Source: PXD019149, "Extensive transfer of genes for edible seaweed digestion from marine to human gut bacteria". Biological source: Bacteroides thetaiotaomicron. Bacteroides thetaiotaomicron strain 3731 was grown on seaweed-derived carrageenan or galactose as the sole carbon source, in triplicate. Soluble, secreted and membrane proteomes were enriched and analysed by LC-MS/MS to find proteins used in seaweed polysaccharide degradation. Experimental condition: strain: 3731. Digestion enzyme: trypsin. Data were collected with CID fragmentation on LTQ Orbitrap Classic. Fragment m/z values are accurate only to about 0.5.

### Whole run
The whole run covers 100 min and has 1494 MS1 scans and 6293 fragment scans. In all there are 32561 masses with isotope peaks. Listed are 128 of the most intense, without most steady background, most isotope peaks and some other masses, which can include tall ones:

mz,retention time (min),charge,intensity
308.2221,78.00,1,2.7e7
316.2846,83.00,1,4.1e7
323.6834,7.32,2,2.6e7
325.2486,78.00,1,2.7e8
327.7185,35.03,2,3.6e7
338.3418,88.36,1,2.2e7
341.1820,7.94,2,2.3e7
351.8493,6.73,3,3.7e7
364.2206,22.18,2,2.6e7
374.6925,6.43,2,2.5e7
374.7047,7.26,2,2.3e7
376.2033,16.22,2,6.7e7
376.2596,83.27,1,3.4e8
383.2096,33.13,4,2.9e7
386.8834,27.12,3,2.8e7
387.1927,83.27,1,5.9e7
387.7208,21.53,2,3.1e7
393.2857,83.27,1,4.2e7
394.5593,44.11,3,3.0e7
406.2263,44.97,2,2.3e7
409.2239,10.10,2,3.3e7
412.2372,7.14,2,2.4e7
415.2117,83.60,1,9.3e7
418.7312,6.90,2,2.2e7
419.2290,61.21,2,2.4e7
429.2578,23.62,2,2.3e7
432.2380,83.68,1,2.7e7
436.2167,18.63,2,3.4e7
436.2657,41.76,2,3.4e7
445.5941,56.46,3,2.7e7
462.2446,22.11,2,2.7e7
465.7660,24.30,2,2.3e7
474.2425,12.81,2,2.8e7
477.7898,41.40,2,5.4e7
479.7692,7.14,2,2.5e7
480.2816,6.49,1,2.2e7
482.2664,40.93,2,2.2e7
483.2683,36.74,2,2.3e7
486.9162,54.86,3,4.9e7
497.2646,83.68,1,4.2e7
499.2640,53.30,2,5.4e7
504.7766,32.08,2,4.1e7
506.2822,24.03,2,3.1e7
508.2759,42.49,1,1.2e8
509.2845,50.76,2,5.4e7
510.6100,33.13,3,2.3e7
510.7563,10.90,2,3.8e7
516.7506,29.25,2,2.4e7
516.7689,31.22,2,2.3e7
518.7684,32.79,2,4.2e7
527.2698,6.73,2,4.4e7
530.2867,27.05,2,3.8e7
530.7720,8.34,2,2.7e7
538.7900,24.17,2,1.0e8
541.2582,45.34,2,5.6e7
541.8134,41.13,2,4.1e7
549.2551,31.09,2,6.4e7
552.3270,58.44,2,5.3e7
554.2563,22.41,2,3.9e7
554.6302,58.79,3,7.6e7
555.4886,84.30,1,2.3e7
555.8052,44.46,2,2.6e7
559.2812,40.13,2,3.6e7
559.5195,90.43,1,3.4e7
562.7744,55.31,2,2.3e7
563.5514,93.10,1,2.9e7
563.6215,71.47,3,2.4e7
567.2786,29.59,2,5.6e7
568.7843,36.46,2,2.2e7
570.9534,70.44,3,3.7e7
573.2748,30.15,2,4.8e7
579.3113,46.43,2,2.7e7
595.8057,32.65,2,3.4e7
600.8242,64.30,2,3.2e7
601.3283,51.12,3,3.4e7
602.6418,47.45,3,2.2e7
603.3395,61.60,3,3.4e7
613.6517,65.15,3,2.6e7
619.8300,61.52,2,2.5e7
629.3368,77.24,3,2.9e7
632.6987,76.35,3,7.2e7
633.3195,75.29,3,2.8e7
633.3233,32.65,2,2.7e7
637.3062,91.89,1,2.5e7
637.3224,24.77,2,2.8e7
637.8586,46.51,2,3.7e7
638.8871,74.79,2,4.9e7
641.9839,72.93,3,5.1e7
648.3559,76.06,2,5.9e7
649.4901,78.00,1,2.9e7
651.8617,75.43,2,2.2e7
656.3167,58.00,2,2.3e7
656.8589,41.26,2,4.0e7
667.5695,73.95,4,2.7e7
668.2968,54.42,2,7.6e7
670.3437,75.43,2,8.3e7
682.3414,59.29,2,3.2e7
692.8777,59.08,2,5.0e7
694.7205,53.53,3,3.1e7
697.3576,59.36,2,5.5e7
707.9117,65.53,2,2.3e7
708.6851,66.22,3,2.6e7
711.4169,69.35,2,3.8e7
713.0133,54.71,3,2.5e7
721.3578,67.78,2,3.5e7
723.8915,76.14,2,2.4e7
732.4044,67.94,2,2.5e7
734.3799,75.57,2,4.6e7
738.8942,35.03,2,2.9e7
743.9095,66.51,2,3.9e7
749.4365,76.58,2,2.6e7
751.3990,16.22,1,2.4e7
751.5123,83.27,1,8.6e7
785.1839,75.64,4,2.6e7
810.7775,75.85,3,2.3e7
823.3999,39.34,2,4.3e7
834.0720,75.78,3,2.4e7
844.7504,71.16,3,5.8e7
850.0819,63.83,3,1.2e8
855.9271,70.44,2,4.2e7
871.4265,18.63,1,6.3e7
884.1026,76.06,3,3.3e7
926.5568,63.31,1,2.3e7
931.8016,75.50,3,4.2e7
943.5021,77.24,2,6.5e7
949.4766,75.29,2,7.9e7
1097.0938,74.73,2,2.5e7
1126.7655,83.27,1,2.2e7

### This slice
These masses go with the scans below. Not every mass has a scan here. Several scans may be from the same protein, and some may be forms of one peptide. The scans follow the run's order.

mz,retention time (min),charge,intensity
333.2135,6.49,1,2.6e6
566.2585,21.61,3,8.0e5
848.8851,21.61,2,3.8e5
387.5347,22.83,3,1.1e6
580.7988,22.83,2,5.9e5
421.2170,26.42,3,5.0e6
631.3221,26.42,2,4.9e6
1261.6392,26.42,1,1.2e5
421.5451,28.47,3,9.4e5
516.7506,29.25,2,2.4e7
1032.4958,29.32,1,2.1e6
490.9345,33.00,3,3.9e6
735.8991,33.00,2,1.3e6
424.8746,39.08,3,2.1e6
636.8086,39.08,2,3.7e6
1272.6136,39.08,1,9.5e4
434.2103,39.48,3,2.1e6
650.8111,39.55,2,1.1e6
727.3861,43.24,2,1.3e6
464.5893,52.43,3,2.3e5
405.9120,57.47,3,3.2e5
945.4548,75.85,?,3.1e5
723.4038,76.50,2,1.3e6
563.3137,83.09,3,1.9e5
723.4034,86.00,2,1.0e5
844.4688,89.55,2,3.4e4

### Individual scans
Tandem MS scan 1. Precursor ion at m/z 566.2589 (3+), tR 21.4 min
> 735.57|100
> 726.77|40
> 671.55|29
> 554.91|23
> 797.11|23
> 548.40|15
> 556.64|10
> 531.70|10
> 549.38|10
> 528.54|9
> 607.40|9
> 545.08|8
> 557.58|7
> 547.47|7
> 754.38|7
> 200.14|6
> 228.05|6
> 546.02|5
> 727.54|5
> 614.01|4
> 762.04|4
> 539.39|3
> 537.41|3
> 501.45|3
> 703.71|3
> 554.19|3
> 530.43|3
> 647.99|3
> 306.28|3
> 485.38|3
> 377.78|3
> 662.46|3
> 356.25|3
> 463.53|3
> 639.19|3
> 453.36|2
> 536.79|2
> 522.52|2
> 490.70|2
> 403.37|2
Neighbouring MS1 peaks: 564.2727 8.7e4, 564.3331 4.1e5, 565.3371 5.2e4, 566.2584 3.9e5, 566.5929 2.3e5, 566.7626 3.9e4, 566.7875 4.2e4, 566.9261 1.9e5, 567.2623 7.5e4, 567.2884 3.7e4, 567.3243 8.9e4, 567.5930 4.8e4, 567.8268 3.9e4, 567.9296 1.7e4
Candidate sequences:
1) NLQDKESQM(ox)GM(ox)IDR (confidence 0.99)
Source protein: ATP synthase subunit b (atpF, Q8A9U9)
Marked peaks: [(735.57, "y12^2"), (726.77, "y12-H2O^2 or y12-NH3^2"), (671.55, "y11^2"), (528.54, "y13^3"), (607.40, "y5"), (754.38, "y6"), (200.14, "a2"), (228.05, "b2"), (614.01, "y10^2"), (762.04, "b13^2"), (647.99, "b11^2"), (485.38, "y8^2"), (356.25, "b3"), (403.37, "y3")]

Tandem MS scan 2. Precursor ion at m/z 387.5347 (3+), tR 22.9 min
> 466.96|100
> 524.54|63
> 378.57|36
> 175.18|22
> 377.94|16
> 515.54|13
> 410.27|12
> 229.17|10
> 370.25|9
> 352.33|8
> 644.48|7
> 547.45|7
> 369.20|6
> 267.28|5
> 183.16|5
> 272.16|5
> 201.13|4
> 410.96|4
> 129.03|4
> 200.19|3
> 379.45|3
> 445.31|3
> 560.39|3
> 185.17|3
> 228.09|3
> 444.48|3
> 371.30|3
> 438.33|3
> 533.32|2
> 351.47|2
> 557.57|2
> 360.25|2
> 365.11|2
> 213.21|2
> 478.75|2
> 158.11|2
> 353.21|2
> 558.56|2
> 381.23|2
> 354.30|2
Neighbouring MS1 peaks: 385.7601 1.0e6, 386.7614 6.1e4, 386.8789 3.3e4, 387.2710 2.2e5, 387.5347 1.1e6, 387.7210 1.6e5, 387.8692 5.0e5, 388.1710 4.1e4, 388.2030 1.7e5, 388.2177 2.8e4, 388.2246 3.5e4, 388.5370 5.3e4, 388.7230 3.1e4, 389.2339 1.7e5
Candidate sequences:
1) IDLGNDTERK (confidence 0.99)
Source protein: PorT family protein (BatF92_23910, A0A139KJU6)
Marked peaks: [(466.96, "y8^2"), (524.54, "y9^2"), (410.27, "y7^2"), (229.17, "b2"), (201.13, "a2"), (533.32, "y4")]

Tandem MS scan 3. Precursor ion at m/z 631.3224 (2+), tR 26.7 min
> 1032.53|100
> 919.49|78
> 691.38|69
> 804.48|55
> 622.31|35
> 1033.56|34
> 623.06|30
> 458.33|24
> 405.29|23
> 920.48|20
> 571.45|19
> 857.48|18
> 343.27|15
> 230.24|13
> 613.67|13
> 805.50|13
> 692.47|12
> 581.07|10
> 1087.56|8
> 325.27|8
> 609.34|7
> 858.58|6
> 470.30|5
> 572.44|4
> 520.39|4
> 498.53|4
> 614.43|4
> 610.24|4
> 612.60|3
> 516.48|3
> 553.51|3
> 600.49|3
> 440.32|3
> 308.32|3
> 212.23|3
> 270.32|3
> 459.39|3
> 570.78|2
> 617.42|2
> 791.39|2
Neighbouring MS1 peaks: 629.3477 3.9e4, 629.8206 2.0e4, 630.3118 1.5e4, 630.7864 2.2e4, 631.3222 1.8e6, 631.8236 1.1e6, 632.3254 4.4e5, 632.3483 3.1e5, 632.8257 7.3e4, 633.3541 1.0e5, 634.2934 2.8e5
Candidate sequences:
1) TKIDLGNDTER (confidence 0.99)
Source protein: PorT family protein (BatF92_23910, A0A139KJU6)
Marked peaks: [(1032.53, "y9"), (919.49, "y8"), (691.38, "y6"), (804.48, "y7"), (622.31, "precursor-H2O^2"), (1033.56, "y9 iso1"), (458.33, "b4"), (405.29, "y3"), (920.48, "y8 iso1"), (571.45, "b5"), (857.48, "b8"), (343.27, "b3"), (230.24, "b2"), (805.50, "y7 iso1"), (692.47, "y6 iso1"), (581.07, "y10^2"), (1087.56, "b10"), (325.27, "b3-H2O"), (858.58, "b8 iso1"), (572.44, "b5 iso1"), (520.39, "y4"), (553.51, "b5-H2O"), (600.49, "a6"), (440.32, "b4-H2O"), (212.23, "b2-H2O"), (459.39, "b4 iso1"), (617.42, "y5-NH3")]

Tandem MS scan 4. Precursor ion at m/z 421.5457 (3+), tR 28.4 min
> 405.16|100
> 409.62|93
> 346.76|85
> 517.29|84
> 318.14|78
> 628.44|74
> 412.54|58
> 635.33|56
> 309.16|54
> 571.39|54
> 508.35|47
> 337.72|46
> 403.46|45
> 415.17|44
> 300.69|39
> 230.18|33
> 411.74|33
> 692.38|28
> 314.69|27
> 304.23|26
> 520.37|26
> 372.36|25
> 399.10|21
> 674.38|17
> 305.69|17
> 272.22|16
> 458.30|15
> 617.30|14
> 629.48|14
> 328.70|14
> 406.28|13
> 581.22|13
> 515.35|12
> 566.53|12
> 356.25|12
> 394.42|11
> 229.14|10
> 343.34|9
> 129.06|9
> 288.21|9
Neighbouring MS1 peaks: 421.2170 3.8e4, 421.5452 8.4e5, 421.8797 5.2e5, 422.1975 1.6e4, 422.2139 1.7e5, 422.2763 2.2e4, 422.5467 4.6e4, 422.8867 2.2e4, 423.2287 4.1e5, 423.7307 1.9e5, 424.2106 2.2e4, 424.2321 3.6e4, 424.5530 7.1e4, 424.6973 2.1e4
Compared with scan 3, the neutral mass is about 0.99 Da heavier. Recurring here: that scan's b2, b3, b4, b5, y3, y4 and y10^2.
Candidate sequences:
1) TKIDLGN(deam)DTER (confidence 0.98)
Source protein: PorT family protein (BatF92_23910, A0A139KJU6)
Marked peaks: [(405.16, "y3"), (346.76, "y6^2"), (517.29, "y9^2"), (318.14, "y5^2"), (628.44, "b6"), (635.33, "y5"), (571.39, "b5"), (403.46, "y7^2"), (230.18, "b2"), (692.38, "y6"), (314.69, "b6^2"), (304.23, "y2"), (520.37, "y4"), (372.36, "b7^2"), (674.38, "y6-H2O"), (305.69, "b6-H2O^2"), (458.30, "b4"), (617.30, "y5-H2O"), (629.48, "b6 iso1"), (406.28, "y3 iso1"), (581.22, "y10^2"), (394.42, "y7-H2O^2"), (343.34, "b3")]

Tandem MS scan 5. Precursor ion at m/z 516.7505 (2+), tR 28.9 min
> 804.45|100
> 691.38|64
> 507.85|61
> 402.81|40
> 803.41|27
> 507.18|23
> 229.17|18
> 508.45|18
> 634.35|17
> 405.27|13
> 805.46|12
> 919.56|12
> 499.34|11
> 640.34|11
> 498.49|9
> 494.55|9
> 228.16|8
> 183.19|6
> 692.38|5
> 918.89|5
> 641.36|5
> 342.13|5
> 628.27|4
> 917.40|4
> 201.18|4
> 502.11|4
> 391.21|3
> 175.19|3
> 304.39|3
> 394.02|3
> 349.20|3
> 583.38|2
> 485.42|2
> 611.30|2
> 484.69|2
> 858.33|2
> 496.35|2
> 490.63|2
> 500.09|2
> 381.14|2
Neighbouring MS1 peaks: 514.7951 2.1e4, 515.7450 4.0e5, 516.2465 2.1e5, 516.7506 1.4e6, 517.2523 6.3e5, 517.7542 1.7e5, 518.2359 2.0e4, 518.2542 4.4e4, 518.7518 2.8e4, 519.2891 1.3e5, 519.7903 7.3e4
Against scan 2, this peptide measures about 128.10 Da lighter. The peaks in common include scan 2's b2. Moved by the same mass, divided by the ion's charge: scan 2's y4 to 405.27 (y3 here), y8^2 to 402.81 (y7^2 here).
Candidate sequences:
1) IDLGNDTER (confidence 0.99)
Source protein: PorT family protein (BatF92_23910, A0A139KJU6)
Marked peaks: [(804.45, "y7"), (691.38, "y6"), (507.85, "precursor-H2O^2"), (402.81, "y7^2"), (229.17, "b2"), (634.35, "y5"), (405.27, "y3"), (805.46, "y7 iso1"), (919.56, "y8"), (692.38, "y6 iso1"), (342.13, "b3"), (628.27, "b6"), (201.18, "a2"), (175.19, "y1"), (485.42, "a5"), (611.30, "b6-NH3"), (858.33, "b8"), (496.35, "b5-NH3")]

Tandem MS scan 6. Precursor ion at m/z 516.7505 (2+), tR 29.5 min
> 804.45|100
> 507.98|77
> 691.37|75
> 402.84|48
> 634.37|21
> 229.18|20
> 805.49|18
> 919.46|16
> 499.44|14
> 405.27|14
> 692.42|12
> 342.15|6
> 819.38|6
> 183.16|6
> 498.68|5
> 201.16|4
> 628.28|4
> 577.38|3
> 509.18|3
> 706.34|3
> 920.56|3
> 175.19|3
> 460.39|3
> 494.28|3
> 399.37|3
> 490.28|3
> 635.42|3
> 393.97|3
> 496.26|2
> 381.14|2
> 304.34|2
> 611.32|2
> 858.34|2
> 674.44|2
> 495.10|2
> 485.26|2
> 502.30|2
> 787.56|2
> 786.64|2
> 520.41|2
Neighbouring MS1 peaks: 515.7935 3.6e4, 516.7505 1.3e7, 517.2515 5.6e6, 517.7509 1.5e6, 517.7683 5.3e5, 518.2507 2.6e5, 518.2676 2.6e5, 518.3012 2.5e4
The same precursor as scan 5. The peaks in common include scan 5's b8, y1, y3, y5, y6, y7, y7^2 and y8.
Candidate sequences:
1) IDLGNDTER (confidence 0.99)
Source protein: PorT family protein (BatF92_23910, A0A139KJU6)
Marked peaks: [(804.45, "y7"), (507.98, "precursor-H2O^2"), (691.37, "y6"), (402.84, "y7^2"), (634.37, "y5"), (229.18, "b2"), (805.49, "y7 iso1"), (919.46, "y8"), (405.27, "y3"), (692.42, "y6 iso1"), (342.15, "b3"), (201.16, "a2"), (628.28, "b6"), (920.56, "y8 iso1"), (175.19, "y1"), (460.39, "y8^2"), (399.37, "b4"), (635.42, "y5 iso1"), (496.26, "b5-NH3"), (304.34, "y2"), (611.32, "b6-NH3"), (858.34, "b8"), (502.30, "y4-H2O")]

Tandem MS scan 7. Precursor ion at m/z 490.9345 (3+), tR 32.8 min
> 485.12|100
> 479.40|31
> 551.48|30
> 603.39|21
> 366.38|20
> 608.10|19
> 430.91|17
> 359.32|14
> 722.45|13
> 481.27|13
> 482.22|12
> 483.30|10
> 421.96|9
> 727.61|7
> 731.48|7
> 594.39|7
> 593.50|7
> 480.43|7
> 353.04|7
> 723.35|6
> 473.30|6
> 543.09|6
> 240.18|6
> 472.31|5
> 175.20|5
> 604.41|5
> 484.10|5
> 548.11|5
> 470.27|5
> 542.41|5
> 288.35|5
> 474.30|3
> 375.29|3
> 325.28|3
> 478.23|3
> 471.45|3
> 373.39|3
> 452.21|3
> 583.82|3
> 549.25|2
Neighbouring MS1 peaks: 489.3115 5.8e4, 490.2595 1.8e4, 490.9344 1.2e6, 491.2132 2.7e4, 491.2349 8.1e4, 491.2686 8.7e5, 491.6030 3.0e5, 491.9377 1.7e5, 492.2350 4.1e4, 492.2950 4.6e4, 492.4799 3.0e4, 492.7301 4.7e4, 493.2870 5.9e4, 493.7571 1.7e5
Candidate sequences:
1) QQIQIEKDEAIR (confidence 0.99)
Source protein: ATP synthase subunit b (atpF, Q8A9U9)
Marked peaks: [(485.12, "precursor-H2O^3"), (551.48, "y9^2"), (603.39, "y5"), (366.38, "y6^2"), (608.10, "y10^2"), (430.91, "y7^2"), (359.32, "y3"), (722.45, "b6-H2O"), (481.27, "b4-NH3"), (421.96, "y7-H2O^2"), (731.48, "y6"), (594.39, "b5-NH3"), (593.50, "b5-H2O"), (723.35, "b6-H2O iso1"), (240.18, "b2-NH3"), (175.20, "y1"), (604.41, "y5 iso1"), (288.35, "y2")]

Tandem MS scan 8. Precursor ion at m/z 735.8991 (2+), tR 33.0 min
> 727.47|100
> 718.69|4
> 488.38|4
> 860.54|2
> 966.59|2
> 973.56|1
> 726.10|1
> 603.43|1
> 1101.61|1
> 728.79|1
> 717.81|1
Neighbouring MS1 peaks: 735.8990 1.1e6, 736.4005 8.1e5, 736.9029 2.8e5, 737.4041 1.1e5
Candidate sequences:
1) QQIQIEKDEAIR (confidence 0.90)
Source protein: ATP synthase subunit b (atpF, Q8A9U9)
Marked peaks: [(488.38, "y4"), (966.59, "b8-NH3"), (603.43, "y5")]

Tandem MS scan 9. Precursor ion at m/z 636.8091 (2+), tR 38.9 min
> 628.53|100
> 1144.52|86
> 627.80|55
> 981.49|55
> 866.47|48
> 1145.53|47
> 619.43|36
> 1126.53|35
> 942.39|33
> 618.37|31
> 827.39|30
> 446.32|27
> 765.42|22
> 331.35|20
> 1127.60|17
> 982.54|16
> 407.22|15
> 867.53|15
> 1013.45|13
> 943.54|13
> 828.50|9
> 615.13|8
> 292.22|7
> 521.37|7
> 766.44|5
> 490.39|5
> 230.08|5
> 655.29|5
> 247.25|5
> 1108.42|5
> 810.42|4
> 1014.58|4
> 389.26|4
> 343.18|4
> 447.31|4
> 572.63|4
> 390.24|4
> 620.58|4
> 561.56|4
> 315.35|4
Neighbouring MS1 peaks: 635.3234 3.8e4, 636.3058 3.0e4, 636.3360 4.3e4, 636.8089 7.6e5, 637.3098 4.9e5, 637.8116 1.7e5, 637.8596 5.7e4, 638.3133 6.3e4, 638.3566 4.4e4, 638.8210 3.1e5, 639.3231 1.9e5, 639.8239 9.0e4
Candidate sequences:
1) KYDTFGDDALK (confidence 0.99)
Source protein: PorT family protein (BatF92_23910, A0A139KJU6)
Marked peaks: [(1144.52, "y10"), (627.80, "precursor-H2O^2"), (981.49, "y9"), (866.47, "y8"), (1145.53, "y10 iso1"), (1126.53, "b10"), (942.39, "b8"), (618.37, "y6"), (827.39, "b7"), (446.32, "y4"), (765.42, "y7"), (331.35, "y3"), (1127.60, "b10 iso1"), (982.54, "y9 iso1"), (407.22, "b3"), (867.53, "y8 iso1"), (1013.45, "b9"), (943.54, "b8 iso1"), (828.50, "b7 iso1"), (292.22, "b2"), (766.44, "y7 iso1"), (490.39, "b4-H2O"), (655.29, "b5"), (1108.42, "b10-H2O"), (810.42, "b7-NH3"), (1014.58, "b9 iso1"), (389.26, "b3-H2O"), (447.31, "y4 iso1")]

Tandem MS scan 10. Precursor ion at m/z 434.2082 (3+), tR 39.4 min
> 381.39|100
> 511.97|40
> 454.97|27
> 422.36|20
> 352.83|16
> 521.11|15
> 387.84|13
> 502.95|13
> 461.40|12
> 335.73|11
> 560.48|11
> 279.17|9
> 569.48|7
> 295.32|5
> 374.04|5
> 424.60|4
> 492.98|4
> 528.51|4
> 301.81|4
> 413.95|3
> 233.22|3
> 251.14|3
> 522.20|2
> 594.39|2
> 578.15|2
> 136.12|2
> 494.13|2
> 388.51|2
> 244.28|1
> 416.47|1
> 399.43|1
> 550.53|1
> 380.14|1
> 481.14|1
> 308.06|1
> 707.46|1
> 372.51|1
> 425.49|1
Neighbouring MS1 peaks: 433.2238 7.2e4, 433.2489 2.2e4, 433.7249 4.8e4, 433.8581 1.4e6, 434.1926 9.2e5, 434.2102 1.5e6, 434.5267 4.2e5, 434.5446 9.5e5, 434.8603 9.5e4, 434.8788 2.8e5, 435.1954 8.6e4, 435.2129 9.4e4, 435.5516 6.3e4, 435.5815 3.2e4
Candidate sequences:
1) YDTFGDDALKR (confidence 0.90)
Source protein: PorT family protein (BatF92_23910, A0A139KJU6)
Marked peaks: [(511.97, "y9^2"), (387.84, "y7^2"), (502.95, "y9-H2O^2"), (461.40, "y8^2"), (335.73, "y9-H2O^3"), (560.48, "y10-H2O^2"), (279.17, "b2"), (569.48, "y10^2"), (301.81, "y5^2"), (251.14, "a2")]

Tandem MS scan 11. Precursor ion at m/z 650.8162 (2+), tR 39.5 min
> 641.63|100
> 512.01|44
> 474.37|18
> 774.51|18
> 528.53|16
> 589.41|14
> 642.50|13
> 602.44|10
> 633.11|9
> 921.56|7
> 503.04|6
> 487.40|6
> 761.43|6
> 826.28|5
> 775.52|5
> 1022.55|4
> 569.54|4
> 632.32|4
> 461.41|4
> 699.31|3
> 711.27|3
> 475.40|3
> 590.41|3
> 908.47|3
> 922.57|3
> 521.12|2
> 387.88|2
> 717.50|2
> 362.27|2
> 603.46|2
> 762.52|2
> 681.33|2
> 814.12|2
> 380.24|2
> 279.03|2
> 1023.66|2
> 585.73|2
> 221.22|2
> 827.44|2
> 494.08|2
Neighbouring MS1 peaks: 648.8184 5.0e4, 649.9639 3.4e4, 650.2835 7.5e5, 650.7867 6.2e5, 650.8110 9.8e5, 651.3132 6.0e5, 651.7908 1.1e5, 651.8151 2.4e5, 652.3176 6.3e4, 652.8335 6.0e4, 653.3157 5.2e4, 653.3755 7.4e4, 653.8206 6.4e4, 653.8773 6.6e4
The same neutral mass as scan 10, at another charge and at about the same time. Shared peaks include that scan's y7^2, y8^2, y9^2 and y10^2.
Candidate sequences:
1) YDTFGDDALKR (confidence 0.90)
Source protein: PorT family protein (BatF92_23910, A0A139KJU6)
Marked peaks: [(641.63, "precursor-H2O^2"), (512.01, "y9^2"), (774.51, "y7"), (602.44, "y5"), (921.56, "y8"), (487.40, "y4"), (775.52, "y7 iso1"), (1022.55, "y9"), (569.54, "y10^2"), (461.41, "y8^2"), (699.31, "b6"), (922.57, "y8 iso1"), (387.88, "y7^2"), (717.50, "y6"), (362.27, "b3-H2O"), (603.46, "y5 iso1"), (681.33, "b6-H2O"), (380.24, "b3"), (1023.66, "y9 iso1")]

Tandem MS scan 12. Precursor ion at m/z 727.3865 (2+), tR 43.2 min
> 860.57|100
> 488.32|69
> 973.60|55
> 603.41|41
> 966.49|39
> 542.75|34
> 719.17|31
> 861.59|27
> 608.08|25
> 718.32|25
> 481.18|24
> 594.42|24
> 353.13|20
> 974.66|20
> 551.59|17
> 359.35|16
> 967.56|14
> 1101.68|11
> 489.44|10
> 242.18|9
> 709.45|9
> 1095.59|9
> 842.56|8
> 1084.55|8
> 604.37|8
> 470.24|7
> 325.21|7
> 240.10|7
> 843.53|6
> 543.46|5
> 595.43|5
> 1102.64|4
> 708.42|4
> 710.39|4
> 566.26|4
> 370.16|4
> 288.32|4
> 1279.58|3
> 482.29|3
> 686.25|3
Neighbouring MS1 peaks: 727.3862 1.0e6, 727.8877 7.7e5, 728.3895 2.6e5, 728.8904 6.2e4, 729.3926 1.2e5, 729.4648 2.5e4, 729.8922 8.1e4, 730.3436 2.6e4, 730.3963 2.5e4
Compared with scan 7, this peptide measures about 17.02 Da lighter. Shared peaks include that scan's y2, y3, y5, y9^2 and y10^2.
Candidate sequences:
1) (pyro)-QQIQIEKDEAIR (confidence 0.99)
Source protein: ATP synthase subunit b (atpF, Q8A9U9)
Marked peaks: [(860.57, "y7"), (488.32, "y4"), (973.60, "y8"), (603.41, "y5"), (966.49, "b8"), (861.59, "y7 iso1"), (608.08, "y10^2"), (718.32, "precursor-H2O^2"), (481.18, "b4"), (594.42, "b5"), (353.13, "b3"), (974.66, "y8 iso1"), (551.59, "y9^2"), (359.35, "y3"), (967.56, "b8 iso1"), (1101.68, "y9"), (489.44, "y4 iso1"), (1095.59, "b9"), (842.56, "y7-H2O"), (1084.55, "y9-NH3"), (604.37, "y5 iso1"), (470.24, "y4-H2O"), (325.21, "a3"), (240.10, "b2"), (595.43, "b5 iso1"), (1102.64, "y9 iso1"), (566.26, "a5"), (288.32, "y2"), (1279.58, "b11"), (482.29, "b4 iso1")]

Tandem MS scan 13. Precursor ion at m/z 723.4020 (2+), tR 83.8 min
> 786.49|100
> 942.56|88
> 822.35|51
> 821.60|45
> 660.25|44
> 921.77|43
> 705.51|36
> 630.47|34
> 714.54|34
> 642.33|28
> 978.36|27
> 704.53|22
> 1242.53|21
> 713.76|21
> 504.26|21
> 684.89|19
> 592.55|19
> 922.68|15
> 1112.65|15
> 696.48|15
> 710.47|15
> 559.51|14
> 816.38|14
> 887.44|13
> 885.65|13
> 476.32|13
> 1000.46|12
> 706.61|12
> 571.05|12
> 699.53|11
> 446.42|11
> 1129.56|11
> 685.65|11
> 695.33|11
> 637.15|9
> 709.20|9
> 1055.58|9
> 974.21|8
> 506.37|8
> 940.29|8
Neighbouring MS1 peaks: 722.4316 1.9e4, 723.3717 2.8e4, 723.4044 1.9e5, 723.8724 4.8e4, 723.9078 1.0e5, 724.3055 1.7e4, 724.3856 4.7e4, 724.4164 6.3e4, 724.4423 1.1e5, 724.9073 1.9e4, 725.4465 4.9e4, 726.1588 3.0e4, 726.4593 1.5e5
Candidate sequences:
1) FDAGLGVGVALELGK (confidence 0.99)
Source protein: PorT family protein (BatF92_23910, A0A139KJU6)
Marked peaks: [(786.49, "y8"), (942.56, "y10"), (660.25, "b7"), (630.47, "y6"), (714.54, "precursor-H2O^2"), (642.33, "b7-H2O"), (1242.53, "b13"), (504.26, "b5"), (592.55, "y13^2"), (1112.65, "y12"), (559.51, "y5"), (816.38, "b9"), (887.44, "b10"), (885.65, "y9"), (476.32, "a5"), (1000.46, "b11"), (446.42, "y4"), (1129.56, "b12"), (1055.58, "y11")]

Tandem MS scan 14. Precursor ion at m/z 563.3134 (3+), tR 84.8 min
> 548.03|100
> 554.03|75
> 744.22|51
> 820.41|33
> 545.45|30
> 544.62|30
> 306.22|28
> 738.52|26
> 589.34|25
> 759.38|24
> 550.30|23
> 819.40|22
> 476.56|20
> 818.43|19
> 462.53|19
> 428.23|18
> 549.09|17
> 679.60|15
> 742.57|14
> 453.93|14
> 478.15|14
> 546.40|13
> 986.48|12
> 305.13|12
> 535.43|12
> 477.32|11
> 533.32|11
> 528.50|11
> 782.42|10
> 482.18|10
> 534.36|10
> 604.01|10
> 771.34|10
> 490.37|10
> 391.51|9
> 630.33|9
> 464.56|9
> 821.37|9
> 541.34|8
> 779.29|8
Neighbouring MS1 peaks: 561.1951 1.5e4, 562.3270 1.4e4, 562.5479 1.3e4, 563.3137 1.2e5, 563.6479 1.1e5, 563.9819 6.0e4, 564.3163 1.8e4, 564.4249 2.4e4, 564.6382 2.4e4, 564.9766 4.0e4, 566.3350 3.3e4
Candidate sequences:
1) VIVGLDGQFGLVDVEK (confidence 0.99)
Source protein: PorT family protein (BatF92_23910, A0A139KJU6)
Marked peaks: [(738.52, "y14^2"), (589.34, "y5"), (759.38, "y7"), (550.30, "b11^2"), (453.93, "y8^2"), (986.48, "b10"), (782.42, "b8"), (482.18, "b5"), (604.01, "y11^2"), (771.34, "b15^2"), (490.37, "y4"), (541.34, "b11-H2O^2")]

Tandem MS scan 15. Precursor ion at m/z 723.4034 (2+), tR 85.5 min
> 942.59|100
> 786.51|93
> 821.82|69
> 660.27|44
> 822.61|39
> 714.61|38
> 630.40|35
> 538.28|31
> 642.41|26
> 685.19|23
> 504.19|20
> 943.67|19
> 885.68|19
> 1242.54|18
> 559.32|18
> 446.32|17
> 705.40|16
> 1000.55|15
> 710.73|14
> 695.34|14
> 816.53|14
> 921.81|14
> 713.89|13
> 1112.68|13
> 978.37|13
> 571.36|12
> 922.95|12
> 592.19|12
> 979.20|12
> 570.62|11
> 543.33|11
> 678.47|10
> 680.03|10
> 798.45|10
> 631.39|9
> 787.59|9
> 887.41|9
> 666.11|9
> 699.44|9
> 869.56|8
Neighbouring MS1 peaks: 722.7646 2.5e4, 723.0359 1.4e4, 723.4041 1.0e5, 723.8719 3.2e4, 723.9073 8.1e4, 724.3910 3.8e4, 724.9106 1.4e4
Same precursor as scan 13, but 2 min later. The peaks in common include scan 13's b13, y4, y5, y6, y8, y9, y10 and y12.
Candidate sequences:
1) FDAGLGVGVALELGK (confidence 0.99)
Source protein: PorT family protein (BatF92_23910, A0A139KJU6)
Marked peaks: [(942.59, "y10"), (786.51, "y8"), (660.27, "b7"), (714.61, "precursor-H2O^2"), (630.40, "y6"), (642.41, "b7-H2O"), (504.19, "b5"), (943.67, "y10 iso1"), (885.68, "y9"), (1242.54, "b13"), (559.32, "y5"), (446.32, "y4"), (1000.55, "b11"), (816.53, "b9"), (1112.68, "y12"), (543.33, "b6-H2O"), (798.45, "b9-H2O"), (631.39, "y6 iso1"), (787.59, "y8 iso1"), (887.41, "b10"), (699.44, "b8-H2O"), (869.56, "b10-H2O")]

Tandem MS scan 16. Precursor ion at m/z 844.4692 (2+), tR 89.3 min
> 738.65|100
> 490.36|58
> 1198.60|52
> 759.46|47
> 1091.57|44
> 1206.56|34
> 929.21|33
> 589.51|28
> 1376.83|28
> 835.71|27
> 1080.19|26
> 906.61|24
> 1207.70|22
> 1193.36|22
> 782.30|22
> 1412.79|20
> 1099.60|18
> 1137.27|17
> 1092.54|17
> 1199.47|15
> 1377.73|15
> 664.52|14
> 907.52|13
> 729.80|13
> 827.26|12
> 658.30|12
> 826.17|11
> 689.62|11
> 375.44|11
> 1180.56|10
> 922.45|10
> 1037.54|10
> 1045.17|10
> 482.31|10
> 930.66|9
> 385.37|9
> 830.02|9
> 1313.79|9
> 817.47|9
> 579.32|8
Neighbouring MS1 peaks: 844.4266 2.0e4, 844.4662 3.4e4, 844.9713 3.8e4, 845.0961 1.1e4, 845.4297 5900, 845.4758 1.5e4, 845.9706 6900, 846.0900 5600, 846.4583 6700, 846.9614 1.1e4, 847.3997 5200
The same neutral mass as scan 14, at another charge, but 4 min later. Shared peaks include scan 14's b5, b8, y4, y5, y7 and y14^2.
Candidate sequences:
1) VIVGLDGQFGLVDVEK (confidence 0.99)
Source protein: PorT family protein (BatF92_23910, A0A139KJU6)
Marked peaks: [(738.65, "y14^2"), (490.36, "y4"), (1198.60, "b12"), (759.46, "y7"), (1091.57, "y10"), (1206.56, "y11"), (589.51, "y5"), (1376.83, "y13"), (835.71, "precursor-H2O^2"), (906.61, "y8"), (1207.70, "y11 iso1"), (782.30, "b8"), (1412.79, "b14"), (1099.60, "b11"), (1092.54, "y10 iso1"), (1199.47, "b12 iso1"), (1377.73, "y13 iso1"), (907.52, "y8 iso1"), (375.44, "y3"), (1180.56, "b12-H2O"), (482.31, "b5"), (1313.79, "b13"), (579.32, "b6-H2O")]

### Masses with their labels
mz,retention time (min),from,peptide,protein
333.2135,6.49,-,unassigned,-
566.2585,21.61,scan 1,NLQDKESQM(ox)GM(ox)IDR,atpF
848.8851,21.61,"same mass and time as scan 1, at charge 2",NLQDKESQM(ox)GM(ox)IDR,atpF
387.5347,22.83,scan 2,IDLGNDTERK,PorT family protein (A0A139KJU6)
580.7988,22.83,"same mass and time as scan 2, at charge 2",IDLGNDTERK,PorT family protein (A0A139KJU6)
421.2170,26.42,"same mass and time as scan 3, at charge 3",TKIDLGNDTER,PorT family protein (A0A139KJU6)
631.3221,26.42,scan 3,TKIDLGNDTER,PorT family protein (A0A139KJU6)
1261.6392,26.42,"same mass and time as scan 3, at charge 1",TKIDLGNDTER,PorT family protein (A0A139KJU6)
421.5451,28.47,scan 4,TKIDLGN(deam)DTER,PorT family protein (A0A139KJU6)
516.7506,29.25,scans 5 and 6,IDLGNDTER,PorT family protein (A0A139KJU6)
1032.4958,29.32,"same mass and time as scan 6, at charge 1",IDLGNDTER,PorT family protein (A0A139KJU6)
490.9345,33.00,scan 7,QQIQIEKDEAIR,atpF
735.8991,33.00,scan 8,QQIQIEKDEAIR,atpF
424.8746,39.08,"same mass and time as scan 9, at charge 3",KYDTFGDDALK,PorT family protein (A0A139KJU6)
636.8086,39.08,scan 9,KYDTFGDDALK,PorT family protein (A0A139KJU6)
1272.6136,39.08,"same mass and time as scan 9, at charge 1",KYDTFGDDALK,PorT family protein (A0A139KJU6)
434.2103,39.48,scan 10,YDTFGDDALKR,PorT family protein (A0A139KJU6)
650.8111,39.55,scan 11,YDTFGDDALKR,PorT family protein (A0A139KJU6)
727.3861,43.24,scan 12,(pyro)-QQIQIEKDEAIR,atpF
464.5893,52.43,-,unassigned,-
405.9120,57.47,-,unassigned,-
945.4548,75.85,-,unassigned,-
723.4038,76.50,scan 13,FDAGLGVGVALELGK,PorT family protein (A0A139KJU6)
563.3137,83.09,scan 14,VIVGLDGQFGLVDVEK,PorT family protein (A0A139KJU6)
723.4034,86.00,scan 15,FDAGLGVGVALELGK,PorT family protein (A0A139KJU6)
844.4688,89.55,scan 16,VIVGLDGQFGLVDVEK,PorT family protein (A0A139KJU6)

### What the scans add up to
- Scans 1, 7, 8 and 12: 2 peptides of ATP synthase subunit b (atpF, Q8A9U9). These scans cover residues 111-122 and 143-156 of its 167 residues.
- Scans 2, 3, 4, 5, 6, 9, 10, 11, 13, 14, 15 and 16: 7 peptides of PorT family protein (BatF92_23910, A0A139KJU6). These scans cover residues 120-173 of its 190 residues.